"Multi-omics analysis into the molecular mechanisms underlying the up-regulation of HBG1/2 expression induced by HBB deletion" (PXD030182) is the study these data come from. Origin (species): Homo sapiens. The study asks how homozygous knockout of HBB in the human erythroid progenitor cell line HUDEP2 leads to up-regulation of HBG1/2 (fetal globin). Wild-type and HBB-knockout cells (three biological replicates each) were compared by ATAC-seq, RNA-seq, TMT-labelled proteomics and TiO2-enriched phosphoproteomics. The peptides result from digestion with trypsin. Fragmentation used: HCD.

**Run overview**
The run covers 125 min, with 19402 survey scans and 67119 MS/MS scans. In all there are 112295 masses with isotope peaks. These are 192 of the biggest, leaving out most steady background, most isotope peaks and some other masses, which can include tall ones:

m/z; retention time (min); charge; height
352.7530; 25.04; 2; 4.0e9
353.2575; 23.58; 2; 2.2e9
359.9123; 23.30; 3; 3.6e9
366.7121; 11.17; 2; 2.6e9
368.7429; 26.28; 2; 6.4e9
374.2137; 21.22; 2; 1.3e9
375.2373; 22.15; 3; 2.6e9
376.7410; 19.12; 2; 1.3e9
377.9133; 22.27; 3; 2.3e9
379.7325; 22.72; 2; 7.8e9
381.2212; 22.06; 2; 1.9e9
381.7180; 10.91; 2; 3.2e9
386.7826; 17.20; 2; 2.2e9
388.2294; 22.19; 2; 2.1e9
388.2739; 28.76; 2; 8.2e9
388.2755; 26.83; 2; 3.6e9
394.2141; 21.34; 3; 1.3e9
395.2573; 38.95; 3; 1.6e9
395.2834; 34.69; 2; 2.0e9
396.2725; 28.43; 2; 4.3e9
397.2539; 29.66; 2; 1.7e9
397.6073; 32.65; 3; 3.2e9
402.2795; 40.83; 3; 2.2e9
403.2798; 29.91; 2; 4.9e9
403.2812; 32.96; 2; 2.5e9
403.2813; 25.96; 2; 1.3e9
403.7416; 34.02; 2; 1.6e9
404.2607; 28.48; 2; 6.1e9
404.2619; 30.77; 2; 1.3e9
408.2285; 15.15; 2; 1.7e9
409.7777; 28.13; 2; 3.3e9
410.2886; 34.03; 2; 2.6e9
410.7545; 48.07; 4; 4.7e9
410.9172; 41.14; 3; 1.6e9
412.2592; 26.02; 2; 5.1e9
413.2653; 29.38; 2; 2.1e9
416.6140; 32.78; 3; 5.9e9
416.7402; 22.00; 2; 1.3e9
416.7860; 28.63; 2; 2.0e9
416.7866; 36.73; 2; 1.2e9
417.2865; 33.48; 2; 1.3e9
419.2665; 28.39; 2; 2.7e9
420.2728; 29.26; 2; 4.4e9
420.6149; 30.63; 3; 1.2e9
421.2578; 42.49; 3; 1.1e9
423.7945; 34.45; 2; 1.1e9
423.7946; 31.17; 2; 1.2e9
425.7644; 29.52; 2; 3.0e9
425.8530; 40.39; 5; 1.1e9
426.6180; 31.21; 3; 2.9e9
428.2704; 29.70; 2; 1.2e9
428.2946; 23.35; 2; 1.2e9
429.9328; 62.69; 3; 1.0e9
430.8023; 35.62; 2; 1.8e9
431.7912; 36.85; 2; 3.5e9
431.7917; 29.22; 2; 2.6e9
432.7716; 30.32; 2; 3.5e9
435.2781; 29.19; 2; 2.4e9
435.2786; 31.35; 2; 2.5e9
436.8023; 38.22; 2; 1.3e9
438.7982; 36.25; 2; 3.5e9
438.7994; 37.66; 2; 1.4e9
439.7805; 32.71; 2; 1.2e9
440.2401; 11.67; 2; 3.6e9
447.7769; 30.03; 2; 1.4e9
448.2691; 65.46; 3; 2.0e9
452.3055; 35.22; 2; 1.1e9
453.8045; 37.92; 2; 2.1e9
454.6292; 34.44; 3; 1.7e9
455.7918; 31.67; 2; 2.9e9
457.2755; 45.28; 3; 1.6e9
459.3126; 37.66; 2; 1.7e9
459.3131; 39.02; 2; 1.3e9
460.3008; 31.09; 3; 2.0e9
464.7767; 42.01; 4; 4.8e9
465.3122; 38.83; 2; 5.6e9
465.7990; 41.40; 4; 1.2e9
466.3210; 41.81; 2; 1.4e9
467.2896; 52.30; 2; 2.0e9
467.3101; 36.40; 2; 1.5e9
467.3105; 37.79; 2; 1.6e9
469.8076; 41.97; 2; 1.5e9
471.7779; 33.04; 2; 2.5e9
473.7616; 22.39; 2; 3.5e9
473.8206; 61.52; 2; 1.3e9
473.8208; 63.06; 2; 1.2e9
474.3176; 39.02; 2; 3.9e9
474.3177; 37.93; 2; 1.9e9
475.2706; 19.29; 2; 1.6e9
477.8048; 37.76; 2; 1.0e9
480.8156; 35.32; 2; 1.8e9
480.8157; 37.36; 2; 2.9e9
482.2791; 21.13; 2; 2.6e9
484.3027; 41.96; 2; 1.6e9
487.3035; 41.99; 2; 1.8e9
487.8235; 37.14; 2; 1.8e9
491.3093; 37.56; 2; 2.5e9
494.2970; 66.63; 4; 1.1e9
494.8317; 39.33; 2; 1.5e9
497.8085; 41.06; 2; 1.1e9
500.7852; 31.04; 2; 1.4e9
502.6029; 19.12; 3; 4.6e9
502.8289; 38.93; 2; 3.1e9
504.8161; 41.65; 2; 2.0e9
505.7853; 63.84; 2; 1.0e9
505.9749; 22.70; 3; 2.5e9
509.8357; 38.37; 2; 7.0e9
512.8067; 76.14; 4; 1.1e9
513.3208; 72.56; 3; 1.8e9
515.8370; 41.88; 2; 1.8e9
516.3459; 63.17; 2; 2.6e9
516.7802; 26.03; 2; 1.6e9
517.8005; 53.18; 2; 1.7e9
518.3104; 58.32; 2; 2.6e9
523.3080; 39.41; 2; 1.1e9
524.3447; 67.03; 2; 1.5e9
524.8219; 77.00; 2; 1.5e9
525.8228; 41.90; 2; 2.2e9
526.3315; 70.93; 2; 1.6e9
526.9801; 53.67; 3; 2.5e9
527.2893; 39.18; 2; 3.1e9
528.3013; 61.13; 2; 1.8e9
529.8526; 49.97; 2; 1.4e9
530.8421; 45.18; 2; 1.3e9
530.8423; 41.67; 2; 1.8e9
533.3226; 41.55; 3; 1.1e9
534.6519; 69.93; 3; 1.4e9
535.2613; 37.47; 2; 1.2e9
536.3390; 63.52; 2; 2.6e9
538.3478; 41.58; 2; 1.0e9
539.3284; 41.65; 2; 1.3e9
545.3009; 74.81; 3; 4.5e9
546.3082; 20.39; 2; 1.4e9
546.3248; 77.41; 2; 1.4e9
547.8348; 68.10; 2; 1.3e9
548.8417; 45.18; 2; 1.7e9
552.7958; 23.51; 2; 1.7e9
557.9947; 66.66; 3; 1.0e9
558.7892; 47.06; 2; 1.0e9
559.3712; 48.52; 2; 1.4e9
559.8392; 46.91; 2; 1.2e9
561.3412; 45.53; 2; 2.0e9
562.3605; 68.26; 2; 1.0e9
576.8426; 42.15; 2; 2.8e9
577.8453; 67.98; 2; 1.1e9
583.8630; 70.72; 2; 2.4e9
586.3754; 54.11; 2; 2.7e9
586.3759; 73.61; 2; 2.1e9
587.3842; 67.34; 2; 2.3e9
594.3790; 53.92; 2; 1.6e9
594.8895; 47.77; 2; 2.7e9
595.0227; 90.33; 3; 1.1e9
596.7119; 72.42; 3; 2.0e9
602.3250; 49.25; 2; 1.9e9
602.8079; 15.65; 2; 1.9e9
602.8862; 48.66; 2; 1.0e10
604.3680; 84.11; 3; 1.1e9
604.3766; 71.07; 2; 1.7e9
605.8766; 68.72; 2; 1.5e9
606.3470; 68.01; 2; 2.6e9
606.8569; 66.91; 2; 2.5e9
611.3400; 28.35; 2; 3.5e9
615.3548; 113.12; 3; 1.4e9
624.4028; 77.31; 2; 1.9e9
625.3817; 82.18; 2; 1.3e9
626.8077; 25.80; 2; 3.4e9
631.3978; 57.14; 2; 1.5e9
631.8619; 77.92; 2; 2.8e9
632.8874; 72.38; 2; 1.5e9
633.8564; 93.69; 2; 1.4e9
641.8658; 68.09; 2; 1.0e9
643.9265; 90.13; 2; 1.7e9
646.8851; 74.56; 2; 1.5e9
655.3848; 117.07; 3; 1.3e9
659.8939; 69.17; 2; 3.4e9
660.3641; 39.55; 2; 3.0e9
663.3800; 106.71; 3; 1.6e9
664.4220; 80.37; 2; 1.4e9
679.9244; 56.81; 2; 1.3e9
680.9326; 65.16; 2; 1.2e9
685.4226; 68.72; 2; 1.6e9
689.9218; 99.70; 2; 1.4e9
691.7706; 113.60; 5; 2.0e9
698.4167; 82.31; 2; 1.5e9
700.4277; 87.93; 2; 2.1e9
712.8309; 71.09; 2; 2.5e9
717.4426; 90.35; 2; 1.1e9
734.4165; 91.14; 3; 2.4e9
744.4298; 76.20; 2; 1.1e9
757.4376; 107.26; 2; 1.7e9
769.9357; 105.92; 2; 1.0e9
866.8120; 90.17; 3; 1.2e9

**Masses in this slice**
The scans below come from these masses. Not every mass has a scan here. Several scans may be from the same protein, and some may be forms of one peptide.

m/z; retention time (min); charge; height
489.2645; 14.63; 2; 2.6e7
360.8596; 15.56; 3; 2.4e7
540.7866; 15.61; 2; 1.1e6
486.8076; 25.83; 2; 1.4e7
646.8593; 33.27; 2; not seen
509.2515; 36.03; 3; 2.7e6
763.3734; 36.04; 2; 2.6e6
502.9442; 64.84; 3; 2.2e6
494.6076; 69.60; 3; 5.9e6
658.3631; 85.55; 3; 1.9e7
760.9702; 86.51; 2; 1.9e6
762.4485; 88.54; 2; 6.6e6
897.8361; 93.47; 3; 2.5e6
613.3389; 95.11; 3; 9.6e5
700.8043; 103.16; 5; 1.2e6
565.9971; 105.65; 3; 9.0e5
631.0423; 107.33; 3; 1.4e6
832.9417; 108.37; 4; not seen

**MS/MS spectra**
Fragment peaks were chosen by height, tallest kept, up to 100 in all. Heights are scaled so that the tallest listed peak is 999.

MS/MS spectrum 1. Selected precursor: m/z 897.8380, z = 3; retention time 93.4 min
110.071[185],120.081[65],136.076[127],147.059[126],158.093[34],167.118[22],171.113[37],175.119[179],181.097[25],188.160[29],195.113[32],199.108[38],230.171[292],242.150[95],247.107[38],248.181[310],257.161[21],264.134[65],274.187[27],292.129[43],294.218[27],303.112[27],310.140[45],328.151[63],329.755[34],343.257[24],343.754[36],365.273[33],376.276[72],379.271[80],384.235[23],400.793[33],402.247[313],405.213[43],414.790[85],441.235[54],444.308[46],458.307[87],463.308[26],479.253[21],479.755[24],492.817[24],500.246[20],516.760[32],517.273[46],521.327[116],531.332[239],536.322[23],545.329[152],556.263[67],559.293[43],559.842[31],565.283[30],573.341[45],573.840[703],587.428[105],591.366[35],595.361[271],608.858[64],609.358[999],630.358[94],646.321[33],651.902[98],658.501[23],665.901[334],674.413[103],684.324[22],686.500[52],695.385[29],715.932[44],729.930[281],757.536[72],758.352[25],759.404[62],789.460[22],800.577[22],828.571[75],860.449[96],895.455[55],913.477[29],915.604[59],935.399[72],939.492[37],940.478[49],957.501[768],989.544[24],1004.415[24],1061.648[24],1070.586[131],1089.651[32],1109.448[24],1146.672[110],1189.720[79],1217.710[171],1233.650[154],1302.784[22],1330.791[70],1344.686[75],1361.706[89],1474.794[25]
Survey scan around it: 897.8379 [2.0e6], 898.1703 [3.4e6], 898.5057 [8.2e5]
Peptide: [+229.1629]-K[+229.1629]VAASC[+71.0371]GAIQYIPTELDQVR (prob. 90%)
Matched peaks: 136.076 immonium Y, 158.093 y1-NH3, 171.113 internal-VA, 175.119 y1, 181.097 internal-PT-H2O, 199.108 internal-PT, 230.171 tag ion, 242.150 internal-IQ, 257.161 y2-NH3, 264.134 internal-QY-CO, 274.187 y2, 292.129 internal-QY, 294.218 b1²⁺, 303.112 internal-C[+71.0371]GA, 310.140 internal-PTE-H2O, 328.151 internal-PTE, 343.754 b2²⁺, 379.271 b3²⁺, 384.235 y3-H2O, 402.247 y3, 405.213 internal-IQY, 414.790 b4²⁺, 441.235 internal-IPTE, 458.307 b5²⁺, 479.253 y8²⁺, 479.755 y8²⁺ iso1, 500.246 y4-NH3, 517.273 y4, 536.322 b6-H2O²⁺, 545.329 b6²⁺, 556.263 internal-PTELD, 573.840 b7²⁺, 587.428 b1, 609.358 b8²⁺, 630.358 y5, 658.501 a2, 665.901 b9²⁺, 684.324 internal-PTELDQ, 686.500 b2, 729.930 b10²⁺, 757.536 b3, 759.404 y6, 800.577 a4, 828.571 b4, 860.449 y7, 915.604 b5, 939.492 y8-H2O, 940.478 y8-NH3, 957.501 y8, 1070.586 y9, 1089.651 b6, 1146.672 b7, 1189.720 a8, 1217.710 b8, 1233.650 y10, 1330.791 b9, 1344.686 y11-NH3, 1361.706 y11, 1474.794 y12

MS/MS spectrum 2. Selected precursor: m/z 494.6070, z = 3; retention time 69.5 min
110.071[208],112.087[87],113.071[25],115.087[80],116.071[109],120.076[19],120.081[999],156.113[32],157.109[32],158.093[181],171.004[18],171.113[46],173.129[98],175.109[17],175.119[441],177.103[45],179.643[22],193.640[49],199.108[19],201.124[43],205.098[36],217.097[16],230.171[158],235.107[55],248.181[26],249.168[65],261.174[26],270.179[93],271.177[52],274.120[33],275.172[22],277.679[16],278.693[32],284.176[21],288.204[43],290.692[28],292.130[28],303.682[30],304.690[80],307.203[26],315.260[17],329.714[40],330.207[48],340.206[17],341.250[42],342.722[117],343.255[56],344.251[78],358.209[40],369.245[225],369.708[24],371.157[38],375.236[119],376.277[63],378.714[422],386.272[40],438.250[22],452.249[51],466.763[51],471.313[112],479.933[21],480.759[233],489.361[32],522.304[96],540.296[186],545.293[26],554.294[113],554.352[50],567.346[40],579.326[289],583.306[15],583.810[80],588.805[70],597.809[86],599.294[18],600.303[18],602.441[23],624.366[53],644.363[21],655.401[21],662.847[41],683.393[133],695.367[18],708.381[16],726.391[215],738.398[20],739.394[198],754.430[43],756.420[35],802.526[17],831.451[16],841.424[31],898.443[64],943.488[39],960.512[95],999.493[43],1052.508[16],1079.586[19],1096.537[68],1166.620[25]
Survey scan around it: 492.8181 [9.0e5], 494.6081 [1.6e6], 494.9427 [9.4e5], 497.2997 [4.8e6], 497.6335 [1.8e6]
Peptide: [TMT6plex]-RPTGDFGFSLR (prob. 99%)
Matched peaks: 112.087 immonium R-NH3, 120.081 immonium F, 157.109 y1-H2O, 158.093 y1-NH3, 171.113 internal-PT-CO, 173.129 internal-SL-CO, 175.119 y1, 177.103 internal-FG-CO, 193.640 b1²⁺, 199.108 internal-PT, 201.124 internal-SL, 205.098 internal-FG, 217.097 internal-FS-H2O, 230.171 tag ion, 235.107 internal-FS, 271.177 y2-NH3, 274.120 internal-GFS-H2O, 284.176 b3-NH3²⁺, 288.204 y2, 292.130 internal-GFS, 358.209 y3-NH3, 369.708 b5-H2O²⁺, 371.157 internal-PTGD, 375.236 y3, 378.714 b5²⁺, 386.272 b1, 452.249 b6²⁺, 480.759 b7²⁺, 522.304 y4, 545.293 b8-H2O²⁺, 554.294 b8²⁺, 567.346 b3-NH3, 579.326 y5, 588.805 b9-H2O²⁺, 597.809 b9²⁺, 624.366 b4-NH3, 708.381 y6-H2O, 726.391 y6, 739.394 b5-NH3, 756.420 b5, 841.424 y7, 898.443 y8, 943.488 b7-NH3, 960.512 b7, 999.493 y9, 1096.537 y10

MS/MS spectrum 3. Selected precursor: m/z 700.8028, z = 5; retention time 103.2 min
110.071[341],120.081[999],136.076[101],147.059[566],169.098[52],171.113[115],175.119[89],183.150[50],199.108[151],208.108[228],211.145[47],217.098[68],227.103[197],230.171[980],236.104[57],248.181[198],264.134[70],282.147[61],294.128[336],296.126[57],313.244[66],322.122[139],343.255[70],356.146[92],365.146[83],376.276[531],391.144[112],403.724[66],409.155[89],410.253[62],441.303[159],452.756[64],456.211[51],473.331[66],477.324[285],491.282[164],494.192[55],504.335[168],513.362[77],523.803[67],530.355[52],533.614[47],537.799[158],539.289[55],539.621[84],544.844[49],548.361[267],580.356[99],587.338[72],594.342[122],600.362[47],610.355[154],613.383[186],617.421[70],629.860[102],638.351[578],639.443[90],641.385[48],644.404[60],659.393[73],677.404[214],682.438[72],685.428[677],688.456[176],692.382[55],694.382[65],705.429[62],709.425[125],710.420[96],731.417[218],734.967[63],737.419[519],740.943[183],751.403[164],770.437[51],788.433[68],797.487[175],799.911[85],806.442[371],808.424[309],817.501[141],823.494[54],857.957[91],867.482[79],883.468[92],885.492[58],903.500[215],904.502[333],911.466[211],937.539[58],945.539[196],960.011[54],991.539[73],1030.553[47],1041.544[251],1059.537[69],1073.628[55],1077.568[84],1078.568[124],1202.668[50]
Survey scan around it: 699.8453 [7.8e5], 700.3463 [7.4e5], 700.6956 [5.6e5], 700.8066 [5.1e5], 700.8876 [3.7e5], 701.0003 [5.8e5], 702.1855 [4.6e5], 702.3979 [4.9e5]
Peptide: [TMT6plex]-TELHLNHLAENNVFGIVPLAK[TMT6plex]PEEK[TMT6plex] (prob. 99%)
Matched peaks: 110.071 immonium H, 120.081 immonium F, 230.171 tag ion, 356.146 internal-PEE, 376.276 y1, 537.799 b7²⁺, 539.289 b12³⁺, 539.621 b12³⁺ iso1, 544.844 y5²⁺, 580.356 y6²⁺, 594.342 b8²⁺, 629.860 b9²⁺, 639.443 internal-PLAK[TMT6plex], 685.428 y8²⁺, 694.382 b10²⁺, 731.417 y4, 734.967 y9²⁺, 751.403 b11²⁺, 799.911 b12-NH3²⁺, 808.424 b12²⁺, 823.494 b5, 857.957 b13²⁺, 937.539 b6, 960.011 b15²⁺

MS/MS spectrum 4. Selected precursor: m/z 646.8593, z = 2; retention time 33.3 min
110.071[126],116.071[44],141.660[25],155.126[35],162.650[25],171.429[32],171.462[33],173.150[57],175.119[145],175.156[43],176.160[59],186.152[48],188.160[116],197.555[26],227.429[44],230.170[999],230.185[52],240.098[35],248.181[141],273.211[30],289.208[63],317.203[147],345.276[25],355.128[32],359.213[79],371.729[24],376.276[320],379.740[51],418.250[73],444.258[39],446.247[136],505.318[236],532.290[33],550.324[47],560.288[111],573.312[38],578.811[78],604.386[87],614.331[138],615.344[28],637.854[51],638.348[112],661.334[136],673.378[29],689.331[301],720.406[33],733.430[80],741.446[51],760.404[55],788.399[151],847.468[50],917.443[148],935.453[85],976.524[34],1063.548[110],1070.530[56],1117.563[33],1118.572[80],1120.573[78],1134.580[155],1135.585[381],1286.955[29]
Peptide: [TMT6plex]-SENEVEK[TMT6plex] (prob. 99%)
Matched peaks: 230.170 tag ion, 289.208 a1, 317.203 b1, 376.276 y1, 418.250 a2, 446.247 b2, 505.318 y2, 532.290 a3, 560.288 b3, 604.386 y3, 637.854 p-H2O²⁺, 638.348 p-NH3²⁺, 661.334 a4, 689.331 b4, 733.430 y4, 760.404 a5, 788.399 b5, 847.468 y5, 917.443 b6, 976.524 y6

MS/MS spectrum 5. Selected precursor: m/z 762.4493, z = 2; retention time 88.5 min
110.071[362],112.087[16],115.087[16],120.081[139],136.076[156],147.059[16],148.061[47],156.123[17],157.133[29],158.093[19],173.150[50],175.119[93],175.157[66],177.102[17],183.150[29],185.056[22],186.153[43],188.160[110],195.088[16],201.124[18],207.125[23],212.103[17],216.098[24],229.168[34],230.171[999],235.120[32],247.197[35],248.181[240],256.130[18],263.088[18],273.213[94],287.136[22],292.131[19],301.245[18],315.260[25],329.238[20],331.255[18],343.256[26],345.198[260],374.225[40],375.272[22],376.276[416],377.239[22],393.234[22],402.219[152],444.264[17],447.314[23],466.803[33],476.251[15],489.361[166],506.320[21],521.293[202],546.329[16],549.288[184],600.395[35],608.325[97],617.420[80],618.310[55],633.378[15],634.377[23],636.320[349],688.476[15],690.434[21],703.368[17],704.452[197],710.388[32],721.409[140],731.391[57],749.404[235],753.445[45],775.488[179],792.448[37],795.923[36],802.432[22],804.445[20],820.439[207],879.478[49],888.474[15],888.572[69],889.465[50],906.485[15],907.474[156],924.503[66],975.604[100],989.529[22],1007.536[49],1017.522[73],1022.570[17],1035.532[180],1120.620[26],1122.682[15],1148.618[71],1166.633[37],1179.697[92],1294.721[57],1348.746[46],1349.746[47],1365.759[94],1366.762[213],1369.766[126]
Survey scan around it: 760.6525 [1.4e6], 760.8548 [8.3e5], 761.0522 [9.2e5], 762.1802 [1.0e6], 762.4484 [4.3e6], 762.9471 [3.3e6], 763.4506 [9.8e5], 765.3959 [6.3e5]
Peptide: [TMT6plex]-DGFSLASQLK[TMT6plex] (prob. 99%)
Matched peaks: 120.081 immonium F, 201.124 internal-SL, 216.098 internal-SQ, 230.171 tag ion, 287.136 internal-ASQ, 292.131 internal-GFS, 345.198 b1, 374.225 a2, 376.276 y1, 402.219 b2, 489.361 y2, 521.293 a3, 549.288 b3, 600.395 y3-NH3, 608.325 a4, 617.420 y3, 618.310 b4-H2O, 636.320 b4, 704.452 y4, 721.409 a5, 731.391 b5-H2O, 749.404 b5, 753.445 p-H2O²⁺, 775.488 y5, 792.448 a6, 802.432 b6-H2O, 820.439 b6, 879.478 a7, 888.572 y6, 889.465 b7-H2O, 907.474 b7, 975.604 y7, 1007.536 a8, 1017.522 b8-H2O, 1035.532 b8, 1120.620 a9, 1122.682 y8, 1148.618 b9, 1179.697 y9

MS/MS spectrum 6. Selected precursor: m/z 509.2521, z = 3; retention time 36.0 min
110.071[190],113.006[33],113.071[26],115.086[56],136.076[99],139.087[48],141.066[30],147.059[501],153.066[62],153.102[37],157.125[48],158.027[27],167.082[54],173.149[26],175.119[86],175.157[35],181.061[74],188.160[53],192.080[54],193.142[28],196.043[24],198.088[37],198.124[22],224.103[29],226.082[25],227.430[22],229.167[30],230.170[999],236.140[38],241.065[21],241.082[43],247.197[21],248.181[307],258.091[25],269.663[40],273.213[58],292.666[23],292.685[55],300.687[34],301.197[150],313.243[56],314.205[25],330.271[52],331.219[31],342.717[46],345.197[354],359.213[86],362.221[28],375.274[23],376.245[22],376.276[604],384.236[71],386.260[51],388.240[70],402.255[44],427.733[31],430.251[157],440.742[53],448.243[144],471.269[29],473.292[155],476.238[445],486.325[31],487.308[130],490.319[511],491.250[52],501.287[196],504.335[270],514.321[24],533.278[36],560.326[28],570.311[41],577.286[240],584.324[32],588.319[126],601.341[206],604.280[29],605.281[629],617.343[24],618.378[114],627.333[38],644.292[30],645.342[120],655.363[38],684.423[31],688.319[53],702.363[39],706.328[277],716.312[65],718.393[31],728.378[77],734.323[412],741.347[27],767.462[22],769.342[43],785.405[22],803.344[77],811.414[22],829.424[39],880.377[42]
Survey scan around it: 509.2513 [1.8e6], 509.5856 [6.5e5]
Peptide: [+229.1629]-DMEEC[+71.0371]QNK[+229.1629] (prob. 90%)
Matched peaks: 230.170 tag ion, 345.197 b1, 376.276 y1, 448.243 a2, 473.292 y2-NH3, 476.238 b2, 490.319 y2, 577.286 a3, 605.281 b3, 618.378 y3, 706.328 a4, 716.312 b4-H2O, 734.323 b4

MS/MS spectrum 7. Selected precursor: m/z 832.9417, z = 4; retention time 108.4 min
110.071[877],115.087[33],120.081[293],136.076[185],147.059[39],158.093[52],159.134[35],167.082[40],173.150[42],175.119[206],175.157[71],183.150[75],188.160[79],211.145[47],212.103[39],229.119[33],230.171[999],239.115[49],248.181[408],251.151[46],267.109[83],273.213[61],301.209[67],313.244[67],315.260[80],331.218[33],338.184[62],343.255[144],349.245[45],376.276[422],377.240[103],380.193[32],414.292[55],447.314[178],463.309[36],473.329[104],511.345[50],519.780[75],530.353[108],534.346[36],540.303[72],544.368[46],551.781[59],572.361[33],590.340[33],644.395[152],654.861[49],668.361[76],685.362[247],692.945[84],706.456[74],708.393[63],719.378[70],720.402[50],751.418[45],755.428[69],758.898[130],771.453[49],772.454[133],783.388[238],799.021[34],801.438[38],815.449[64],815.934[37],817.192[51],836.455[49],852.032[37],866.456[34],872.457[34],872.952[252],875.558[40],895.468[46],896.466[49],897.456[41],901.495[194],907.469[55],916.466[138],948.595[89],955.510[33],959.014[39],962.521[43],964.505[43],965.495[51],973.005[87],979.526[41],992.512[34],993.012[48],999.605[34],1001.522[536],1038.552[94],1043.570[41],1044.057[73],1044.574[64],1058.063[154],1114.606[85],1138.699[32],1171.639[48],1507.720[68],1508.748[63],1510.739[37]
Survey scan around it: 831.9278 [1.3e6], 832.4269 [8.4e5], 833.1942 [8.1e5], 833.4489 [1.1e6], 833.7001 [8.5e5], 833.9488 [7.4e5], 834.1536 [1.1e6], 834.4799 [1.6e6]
Peptide: [TMT6plex]-FYQNNK[TMT6plex]DFIDSLGLLHEQNM[Oxidation]AK[TMT6plex] (prob. 90%)
Matched peaks: 110.071 immonium H, 120.081 immonium F, 136.076 immonium Y, 230.171 tag ion, 349.245 a1, 376.276 y1, 377.240 b1, 380.193 internal-LHE, 447.314 y2, 519.780 y7-CH4SO²⁺, 530.353 y3-CH4SO, 540.303 b2, 551.781 y7²⁺, 644.395 y4-CH4SO, 668.361 b3, 708.393 y4, 772.454 y5-CH4SO, 836.455 y5, 872.457 b10²⁺, 901.495 y6-CH4SO, 907.469 b11-NH3²⁺, 965.495 y6, 992.512 b13-NH3²⁺, 993.012 b13-NH3²⁺ iso1, 1038.552 y7-CH4SO

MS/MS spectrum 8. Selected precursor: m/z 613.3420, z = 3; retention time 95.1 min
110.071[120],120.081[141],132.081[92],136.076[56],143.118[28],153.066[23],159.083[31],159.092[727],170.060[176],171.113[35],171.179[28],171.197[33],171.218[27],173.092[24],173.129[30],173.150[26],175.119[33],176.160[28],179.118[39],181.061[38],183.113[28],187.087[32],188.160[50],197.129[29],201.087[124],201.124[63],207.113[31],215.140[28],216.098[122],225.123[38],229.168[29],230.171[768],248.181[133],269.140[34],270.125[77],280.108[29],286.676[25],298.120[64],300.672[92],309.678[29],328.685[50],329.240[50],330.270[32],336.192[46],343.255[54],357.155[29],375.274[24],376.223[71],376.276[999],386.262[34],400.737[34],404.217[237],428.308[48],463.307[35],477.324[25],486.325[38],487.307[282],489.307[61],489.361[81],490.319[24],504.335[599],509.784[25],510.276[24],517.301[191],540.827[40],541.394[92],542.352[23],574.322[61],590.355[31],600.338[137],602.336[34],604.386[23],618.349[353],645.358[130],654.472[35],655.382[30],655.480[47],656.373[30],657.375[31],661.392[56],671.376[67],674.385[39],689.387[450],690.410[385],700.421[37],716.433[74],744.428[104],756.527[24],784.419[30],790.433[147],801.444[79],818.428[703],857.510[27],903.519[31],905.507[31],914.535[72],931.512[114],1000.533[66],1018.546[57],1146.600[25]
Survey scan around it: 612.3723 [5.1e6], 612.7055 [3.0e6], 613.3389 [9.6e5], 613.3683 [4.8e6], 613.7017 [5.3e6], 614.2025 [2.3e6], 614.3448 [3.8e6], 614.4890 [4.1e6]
Peptide: [+229.1629]-C[+71.0371]LTAELSQWQK[+229.1629] as its M+2 isotope (prob. 90%)
Matched peaks: 159.092 immonium W, 173.092 internal-TA, 173.129 internal-LS-CO, 183.113 internal-LS-H2O, 197.129 internal-LT-H2O, 201.087 internal-AE, 201.124 internal-LS, 215.140 internal-LT, 216.098 internal-SQ, 230.171 tag ion, 376.223 a1, 376.276 y1, 404.217 b1, 486.325 y2-H2O, 487.307 y2-NH3, 489.307 a2, 504.335 y2, 517.301 b2, 574.322 y7²⁺, 590.355 a3, 600.338 b3-H2O, 618.349 b3, 661.392 a4, 671.376 b4-H2O, 689.387 b4, 690.410 y3, 790.433 a5, 801.444 y4-NH3, 818.428 b5, 903.519 a6, 905.507 y5, 931.512 b6, 1000.533 b7-H2O, 1018.546 b7, 1146.600 b8

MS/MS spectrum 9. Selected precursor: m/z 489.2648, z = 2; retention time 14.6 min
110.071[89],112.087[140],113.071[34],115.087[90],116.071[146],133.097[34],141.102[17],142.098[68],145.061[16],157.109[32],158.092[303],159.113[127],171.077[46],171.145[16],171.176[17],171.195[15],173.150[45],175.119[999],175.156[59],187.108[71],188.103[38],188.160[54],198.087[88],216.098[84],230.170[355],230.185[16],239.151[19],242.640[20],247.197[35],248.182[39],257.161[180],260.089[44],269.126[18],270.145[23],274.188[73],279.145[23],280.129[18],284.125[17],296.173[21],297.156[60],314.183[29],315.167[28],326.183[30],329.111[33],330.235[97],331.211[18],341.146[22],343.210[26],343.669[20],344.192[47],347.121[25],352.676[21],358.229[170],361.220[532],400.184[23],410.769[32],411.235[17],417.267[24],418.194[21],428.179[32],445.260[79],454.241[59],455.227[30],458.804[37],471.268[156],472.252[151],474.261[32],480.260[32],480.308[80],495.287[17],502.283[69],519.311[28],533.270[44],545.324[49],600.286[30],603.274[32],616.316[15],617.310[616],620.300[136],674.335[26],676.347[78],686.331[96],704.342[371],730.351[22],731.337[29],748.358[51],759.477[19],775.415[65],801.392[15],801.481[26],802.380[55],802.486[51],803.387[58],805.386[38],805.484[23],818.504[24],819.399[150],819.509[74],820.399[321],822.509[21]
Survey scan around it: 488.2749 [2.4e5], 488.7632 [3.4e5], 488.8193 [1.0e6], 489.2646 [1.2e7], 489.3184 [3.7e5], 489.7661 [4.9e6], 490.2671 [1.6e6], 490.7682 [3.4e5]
Peptide: [TMT6plex]-QSGDSVR (prob. 99%)
Matched peaks: 112.087 immonium R-NH3, 145.061 internal-SG, 157.109 y1-H2O, 158.092 y1-NH3, 159.113 internal-SV-CO, 175.119 y1, 187.108 internal-SV, 230.170 tag ion, 257.161 y2-NH3, 260.089 internal-SGD, 274.188 y2, 330.235 a1, 343.210 y3-H2O, 344.192 y3-NH3, 347.121 internal-SGDS, 358.229 b1, 361.220 y3, 417.267 a2, 445.260 b2, 480.260 p-H2O²⁺, 502.283 b3, 533.270 y5, 600.286 b4-NH3, 603.274 y6-NH3, 617.310 b4, 620.300 y6, 676.347 a5, 686.331 b5-H2O, 704.342 b5

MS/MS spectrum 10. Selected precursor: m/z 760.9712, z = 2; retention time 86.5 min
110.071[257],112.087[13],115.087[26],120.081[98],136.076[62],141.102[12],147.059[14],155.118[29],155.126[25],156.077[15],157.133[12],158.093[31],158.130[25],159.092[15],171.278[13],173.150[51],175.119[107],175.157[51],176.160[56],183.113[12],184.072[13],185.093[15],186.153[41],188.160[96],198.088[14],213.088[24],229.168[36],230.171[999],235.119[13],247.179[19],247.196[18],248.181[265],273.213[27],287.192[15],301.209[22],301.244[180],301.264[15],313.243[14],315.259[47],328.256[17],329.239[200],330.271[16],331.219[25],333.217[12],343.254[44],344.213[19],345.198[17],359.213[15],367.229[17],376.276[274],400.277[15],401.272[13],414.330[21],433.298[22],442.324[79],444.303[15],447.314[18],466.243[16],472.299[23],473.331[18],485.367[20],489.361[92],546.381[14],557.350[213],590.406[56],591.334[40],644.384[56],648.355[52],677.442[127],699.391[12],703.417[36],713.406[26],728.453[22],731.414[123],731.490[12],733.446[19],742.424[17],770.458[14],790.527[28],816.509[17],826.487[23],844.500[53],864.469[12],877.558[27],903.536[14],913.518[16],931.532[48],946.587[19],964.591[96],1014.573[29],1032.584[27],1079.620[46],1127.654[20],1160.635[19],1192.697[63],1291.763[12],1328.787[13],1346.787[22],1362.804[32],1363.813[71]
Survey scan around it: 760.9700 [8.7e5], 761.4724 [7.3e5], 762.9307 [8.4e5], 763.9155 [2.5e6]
Peptide: [TMT6plex]-VLDSSISTLK[TMT6plex] (prob. 99%)
Matched peaks: 230.171 tag ion, 301.244 a1, 329.239 b1, 376.276 y1, 414.330 a2, 442.324 b2, 489.361 y2, 557.350 b3, 590.406 y3, 644.384 b4, 677.442 y4, 703.417 a5, 713.406 b5-H2O, 731.414 b5, 790.527 y5, 816.509 a6, 826.487 b6-H2O, 844.500 b6, 877.558 y6, 903.536 a7, 913.518 b7-H2O, 931.532 b7, 946.587 y7-H2O, 964.591 y7, 1014.573 b8-H2O, 1032.584 b8, 1079.620 y8, 1127.654 b9-H2O, 1192.697 y9

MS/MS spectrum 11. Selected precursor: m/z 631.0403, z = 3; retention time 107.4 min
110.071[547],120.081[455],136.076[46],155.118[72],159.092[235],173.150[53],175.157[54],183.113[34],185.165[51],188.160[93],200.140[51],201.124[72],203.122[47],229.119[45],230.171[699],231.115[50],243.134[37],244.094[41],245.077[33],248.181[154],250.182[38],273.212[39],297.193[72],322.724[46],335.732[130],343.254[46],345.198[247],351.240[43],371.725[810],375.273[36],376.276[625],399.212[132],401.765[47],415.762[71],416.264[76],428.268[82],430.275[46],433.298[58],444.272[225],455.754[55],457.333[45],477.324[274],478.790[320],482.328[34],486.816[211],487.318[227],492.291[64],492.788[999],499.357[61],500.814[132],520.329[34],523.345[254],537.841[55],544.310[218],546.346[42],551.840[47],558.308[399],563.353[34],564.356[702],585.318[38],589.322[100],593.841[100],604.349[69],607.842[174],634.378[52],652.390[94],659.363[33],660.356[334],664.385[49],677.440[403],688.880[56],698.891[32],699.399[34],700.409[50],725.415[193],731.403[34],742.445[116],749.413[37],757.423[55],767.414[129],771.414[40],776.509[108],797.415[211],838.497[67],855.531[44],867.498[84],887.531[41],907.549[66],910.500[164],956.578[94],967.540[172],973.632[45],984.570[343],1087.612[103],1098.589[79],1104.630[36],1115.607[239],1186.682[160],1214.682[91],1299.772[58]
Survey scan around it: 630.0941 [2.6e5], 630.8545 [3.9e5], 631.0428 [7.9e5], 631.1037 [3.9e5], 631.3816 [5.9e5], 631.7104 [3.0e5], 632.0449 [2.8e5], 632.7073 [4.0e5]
Peptide: [TMT6plex]-LRQDLEMVLSTK[TMT6plex] (prob. 99%)
Matched peaks: 183.113 internal-LS-H2O, 201.124 internal-LS, 203.122 internal-MV-CO, 229.119 internal-DL, 230.171 tag ion, 231.115 internal-MV, 243.134 internal-LE, 244.094 internal-QD, 250.182 b2²⁺, 343.254 b1, 371.725 b4²⁺, 376.276 y1, 428.268 b5²⁺, 477.324 y2, 482.328 b2-NH3, 492.788 b6²⁺, 499.357 b2, 546.346 y3-H2O, 558.308 b7²⁺, 564.356 y3, 607.842 b8²⁺, 664.385 b9²⁺, 677.440 y4, 698.891 b10-H2O²⁺, 699.399 b10-H2O²⁺ iso1, 725.415 b4-NH3, 742.445 b4, 749.413 b11-H2O²⁺, 776.509 y5, 838.497 b5-NH3, 855.531 b5, 907.549 y6, 956.578 a6, 967.540 b6-NH3, 984.570 b6, 1087.612 a7, 1098.589 b7-NH3, 1115.607 b7, 1186.682 a8, 1214.682 b8

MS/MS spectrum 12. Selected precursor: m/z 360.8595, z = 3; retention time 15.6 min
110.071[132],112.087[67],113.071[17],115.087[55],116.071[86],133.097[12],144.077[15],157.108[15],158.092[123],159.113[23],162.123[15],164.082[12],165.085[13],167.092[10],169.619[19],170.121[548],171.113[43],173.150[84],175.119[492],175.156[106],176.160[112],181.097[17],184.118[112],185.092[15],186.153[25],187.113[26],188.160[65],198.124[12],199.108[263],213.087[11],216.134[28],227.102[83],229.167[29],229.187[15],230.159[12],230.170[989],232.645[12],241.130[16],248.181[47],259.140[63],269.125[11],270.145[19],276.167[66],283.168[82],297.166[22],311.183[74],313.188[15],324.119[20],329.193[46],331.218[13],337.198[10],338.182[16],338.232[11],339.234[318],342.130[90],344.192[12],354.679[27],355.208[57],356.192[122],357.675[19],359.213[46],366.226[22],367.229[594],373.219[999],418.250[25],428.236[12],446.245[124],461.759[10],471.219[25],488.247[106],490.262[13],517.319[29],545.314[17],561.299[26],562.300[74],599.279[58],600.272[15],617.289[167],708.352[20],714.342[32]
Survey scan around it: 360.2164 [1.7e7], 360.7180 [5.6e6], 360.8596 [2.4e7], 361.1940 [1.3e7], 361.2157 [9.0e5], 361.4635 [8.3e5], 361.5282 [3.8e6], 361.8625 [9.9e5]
Peptide: [TMT6plex]-HPEDPTR (prob. 99%)
Matched peaks: 110.071 immonium H, 112.087 immonium R-NH3, 157.108 y1-H2O, 158.092 y1-NH3, 171.113 internal-PT-CO, 175.119 y1, 181.097 internal-PT-H2O, 184.118 b1²⁺, 185.092 internal-DP-CO, 187.113 y3²⁺, 199.108 internal-PT, 213.087 internal-DP, 227.102 internal-PE, 230.170 tag ion, 232.645 b2²⁺, 259.140 y2-NH3, 276.167 y2, 297.166 b3²⁺, 324.119 internal-PED-H2O, 339.234 a1, 342.130 internal-PED, 354.679 b4²⁺, 355.208 y3-H2O, 356.192 y3-NH3, 357.675 y6²⁺, 367.229 b1, 373.219 y3, 471.219 y4-NH3, 488.247 y4, 599.279 y5-H2O, 617.289 y5, 708.352 b4, 714.342 y6

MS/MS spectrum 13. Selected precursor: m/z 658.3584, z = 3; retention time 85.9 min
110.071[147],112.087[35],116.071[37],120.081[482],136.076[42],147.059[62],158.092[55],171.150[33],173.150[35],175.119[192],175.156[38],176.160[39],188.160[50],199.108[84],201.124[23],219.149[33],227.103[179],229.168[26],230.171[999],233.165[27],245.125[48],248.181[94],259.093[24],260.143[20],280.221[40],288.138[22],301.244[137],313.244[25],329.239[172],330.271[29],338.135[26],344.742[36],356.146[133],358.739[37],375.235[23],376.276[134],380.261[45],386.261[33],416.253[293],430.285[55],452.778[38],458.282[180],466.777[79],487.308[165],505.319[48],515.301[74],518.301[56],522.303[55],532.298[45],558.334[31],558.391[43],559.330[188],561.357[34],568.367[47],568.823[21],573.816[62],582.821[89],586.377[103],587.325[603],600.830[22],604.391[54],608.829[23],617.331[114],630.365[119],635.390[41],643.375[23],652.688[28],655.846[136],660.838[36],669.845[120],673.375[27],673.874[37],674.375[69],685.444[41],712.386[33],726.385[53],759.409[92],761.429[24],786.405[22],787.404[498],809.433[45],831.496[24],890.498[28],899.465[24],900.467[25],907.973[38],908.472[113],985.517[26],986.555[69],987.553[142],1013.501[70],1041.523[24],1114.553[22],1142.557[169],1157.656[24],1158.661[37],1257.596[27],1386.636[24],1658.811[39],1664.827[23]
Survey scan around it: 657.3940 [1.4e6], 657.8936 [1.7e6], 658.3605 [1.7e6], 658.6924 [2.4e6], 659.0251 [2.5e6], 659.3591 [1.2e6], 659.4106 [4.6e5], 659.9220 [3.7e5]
Peptide: [+229.1629]-K[+229.1629]EDTMTC[+71.0371]LFLSR (prob. 90%)
Matched peaks: 112.087 immonium R-NH3, 120.081 immonium F, 158.092 y1-NH3, 175.119 y1, 230.171 tag ion, 245.125 y2-NH3, 358.739 b2²⁺, 375.235 y3, 416.253 b3²⁺, 466.777 b4²⁺, 522.303 y4, 532.298 b5²⁺, 573.816 b6-H2O²⁺, 582.821 b6²⁺, 635.390 y5, 652.688 p-NH3³⁺, 660.838 b7-H2O²⁺, 669.845 b7²⁺, 726.385 b8²⁺, 809.433 y6, 831.496 b3, 1041.523 y8, 1257.596 y10, 1386.636 y11

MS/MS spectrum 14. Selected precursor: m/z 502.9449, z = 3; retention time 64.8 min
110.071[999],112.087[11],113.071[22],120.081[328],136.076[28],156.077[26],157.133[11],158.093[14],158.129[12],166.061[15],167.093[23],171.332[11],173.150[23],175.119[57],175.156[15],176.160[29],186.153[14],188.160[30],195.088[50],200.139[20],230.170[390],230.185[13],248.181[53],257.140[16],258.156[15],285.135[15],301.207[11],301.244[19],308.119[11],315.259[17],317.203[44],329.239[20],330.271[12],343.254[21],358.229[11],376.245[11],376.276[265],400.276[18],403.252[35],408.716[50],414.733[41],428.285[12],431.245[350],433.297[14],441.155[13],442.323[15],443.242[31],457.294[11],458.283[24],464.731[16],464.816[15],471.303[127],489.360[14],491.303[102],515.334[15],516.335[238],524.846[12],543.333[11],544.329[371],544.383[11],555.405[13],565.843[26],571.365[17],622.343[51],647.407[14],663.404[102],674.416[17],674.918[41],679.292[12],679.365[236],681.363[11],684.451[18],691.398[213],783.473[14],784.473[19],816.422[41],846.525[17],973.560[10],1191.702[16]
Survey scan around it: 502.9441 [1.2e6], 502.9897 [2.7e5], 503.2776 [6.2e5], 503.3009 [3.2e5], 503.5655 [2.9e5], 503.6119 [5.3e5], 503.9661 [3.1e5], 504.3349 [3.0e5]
Peptide: [TMT6plex]-SNLFHGMDK[TMT6plex] (prob. 99%)
Matched peaks: 110.071 immonium H, 120.081 immonium F, 167.093 internal-HG-CO, 195.088 internal-HG, 230.170 tag ion, 257.140 internal-FH-CO, 285.135 internal-FH, 317.203 b1, 376.276 y1, 403.252 a2, 408.716 y5²⁺, 414.733 b5²⁺, 431.245 b2, 441.155 internal-HGMD, 443.242 b6²⁺, 491.303 y2, 516.335 a3, 544.329 b3, 622.343 y3, 663.404 a4, 679.365 y4, 691.398 b4, 816.422 y5

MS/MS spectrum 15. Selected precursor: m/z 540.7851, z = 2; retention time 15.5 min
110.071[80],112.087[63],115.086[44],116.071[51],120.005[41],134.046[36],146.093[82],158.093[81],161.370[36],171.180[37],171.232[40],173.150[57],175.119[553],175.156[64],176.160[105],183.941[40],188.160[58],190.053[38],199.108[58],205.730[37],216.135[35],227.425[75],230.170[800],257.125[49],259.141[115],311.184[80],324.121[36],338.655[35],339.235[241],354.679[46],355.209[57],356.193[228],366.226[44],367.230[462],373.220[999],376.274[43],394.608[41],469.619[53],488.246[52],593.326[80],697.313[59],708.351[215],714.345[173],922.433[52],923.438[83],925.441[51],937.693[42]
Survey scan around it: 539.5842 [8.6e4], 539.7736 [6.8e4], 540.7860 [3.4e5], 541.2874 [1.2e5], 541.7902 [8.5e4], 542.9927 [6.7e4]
Same neutral mass as scan 12, at another charge and at about the same time. Recurring here: scan 12's b1, b4, b4²⁺, y1, y3, y4 and y6.
Peptide: [TMT6plex]-HPEDPTR (prob. 90%)
Matched peaks: 110.071 immonium H, 112.087 immonium R-NH3, 158.093 y1-NH3, 175.119 y1, 199.108 internal-PT, 230.170 tag ion, 259.141 y2-NH3, 339.235 a1, 354.679 b4²⁺, 355.209 y3-H2O, 356.193 y3-NH3, 367.230 b1, 373.220 y3, 488.246 y4, 593.326 b3, 697.313 y6-NH3, 708.351 b4, 714.345 y6

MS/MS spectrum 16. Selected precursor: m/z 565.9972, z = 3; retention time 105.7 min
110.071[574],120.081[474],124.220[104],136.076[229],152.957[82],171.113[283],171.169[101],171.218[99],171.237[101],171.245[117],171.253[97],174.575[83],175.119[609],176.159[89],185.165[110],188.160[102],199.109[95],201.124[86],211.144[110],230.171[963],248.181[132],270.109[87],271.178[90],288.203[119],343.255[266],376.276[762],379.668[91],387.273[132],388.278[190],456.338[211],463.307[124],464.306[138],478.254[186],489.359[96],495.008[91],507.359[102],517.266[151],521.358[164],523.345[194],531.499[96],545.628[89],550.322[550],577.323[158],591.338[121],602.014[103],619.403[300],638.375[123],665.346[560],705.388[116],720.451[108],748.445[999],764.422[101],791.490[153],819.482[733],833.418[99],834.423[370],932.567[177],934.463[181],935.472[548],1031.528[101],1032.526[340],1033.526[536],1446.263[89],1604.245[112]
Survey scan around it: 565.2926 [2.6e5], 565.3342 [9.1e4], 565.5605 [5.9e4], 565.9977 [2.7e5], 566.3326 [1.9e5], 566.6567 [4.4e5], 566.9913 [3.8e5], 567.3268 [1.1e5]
Peptide: [+229.1629]-LLYEALVDC[+71.0371]K[+229.1629] (prob. 90%)
Matched peaks: 136.076 immonium Y, 230.171 tag ion, 343.255 b1, 376.276 y1, 456.338 b2, 550.322 y2, 619.403 b3, 665.346 y3, 720.451 a4, 748.445 b4, 764.422 y4, 791.490 a5, 819.482 b5, 932.567 b6

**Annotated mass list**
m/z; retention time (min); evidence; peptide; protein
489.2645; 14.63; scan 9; [TMT6plex]-QSGDSVR; MYO18A
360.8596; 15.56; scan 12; [TMT6plex]-HPEDPTR; CENPK
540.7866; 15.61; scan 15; [TMT6plex]-HPEDPTR; CENPK
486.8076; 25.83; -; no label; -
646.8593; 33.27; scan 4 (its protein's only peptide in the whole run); [TMT6plex]-SENEVEK[TMT6plex]; MROH1 (rests on one peptide)
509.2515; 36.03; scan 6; [+229.1629]-DMEEC[+71.0371]QNK[+229.1629]; CENPK
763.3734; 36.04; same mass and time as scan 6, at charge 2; [+229.1629]-DMEEC[+71.0371]QNK[+229.1629]; CENPK
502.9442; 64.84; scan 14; [TMT6plex]-SNLFHGMDK[TMT6plex]; EIF3M
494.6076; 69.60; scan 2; [TMT6plex]-RPTGDFGFSLR; MYO18A
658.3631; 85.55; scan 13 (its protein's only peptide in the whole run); [+229.1629]-K[+229.1629]EDTMTC[+71.0371]LFLSR; MORC2 (rests on one peptide)
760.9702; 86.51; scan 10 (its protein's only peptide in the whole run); [TMT6plex]-VLDSSISTLK[TMT6plex]; MTERF1 (rests on one peptide)
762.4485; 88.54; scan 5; [TMT6plex]-DGFSLASQLK[TMT6plex]; MYO18A
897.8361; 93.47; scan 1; [+229.1629]-K[+229.1629]VAASC[+71.0371]GAIQYIPTELDQVR; EIF3M
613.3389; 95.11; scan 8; [+229.1629]-C[+71.0371]LTAELSQWQK[+229.1629] as its M+2 isotope; CENPK
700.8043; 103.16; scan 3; [TMT6plex]-TELHLNHLAENNVFGIVPLAK[TMT6plex]PEEK[TMT6plex]; MYO18A
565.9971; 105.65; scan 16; [+229.1629]-LLYEALVDC[+71.0371]K[+229.1629]; EIF3M
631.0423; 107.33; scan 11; [TMT6plex]-LRQDLEMVLSTK[TMT6plex]; CENPK
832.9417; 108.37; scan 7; [TMT6plex]-FYQNNK[TMT6plex]DFIDSLGLLHEQNM[Oxidation]AK[TMT6plex]; EIF3M

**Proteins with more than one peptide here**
- Scans 1, 7, 14 and 16: 4 peptides of Eukaryotic translation initiation factor 3 subunit M (EIF3M, Q7L2H7). These scans cover residues 107-115, 129-148, 167-176 and 255-276 of its 374 residues.
- Scans 2, 3, 5 and 9: 4 peptides of Unconventional myosin-XVIIIa (MYO18A, Q92614). These scans cover residues 226-236, 298-304, 358-367 and 611-635 of its 2054 residues.
- Scans 6, 8, 11, 12 and 15: 4 peptides of Centromere protein K (CENPK, Q9BS16). These scans cover residues 34-41, 66-76, 100-111 and 255-261 of its 269 residues.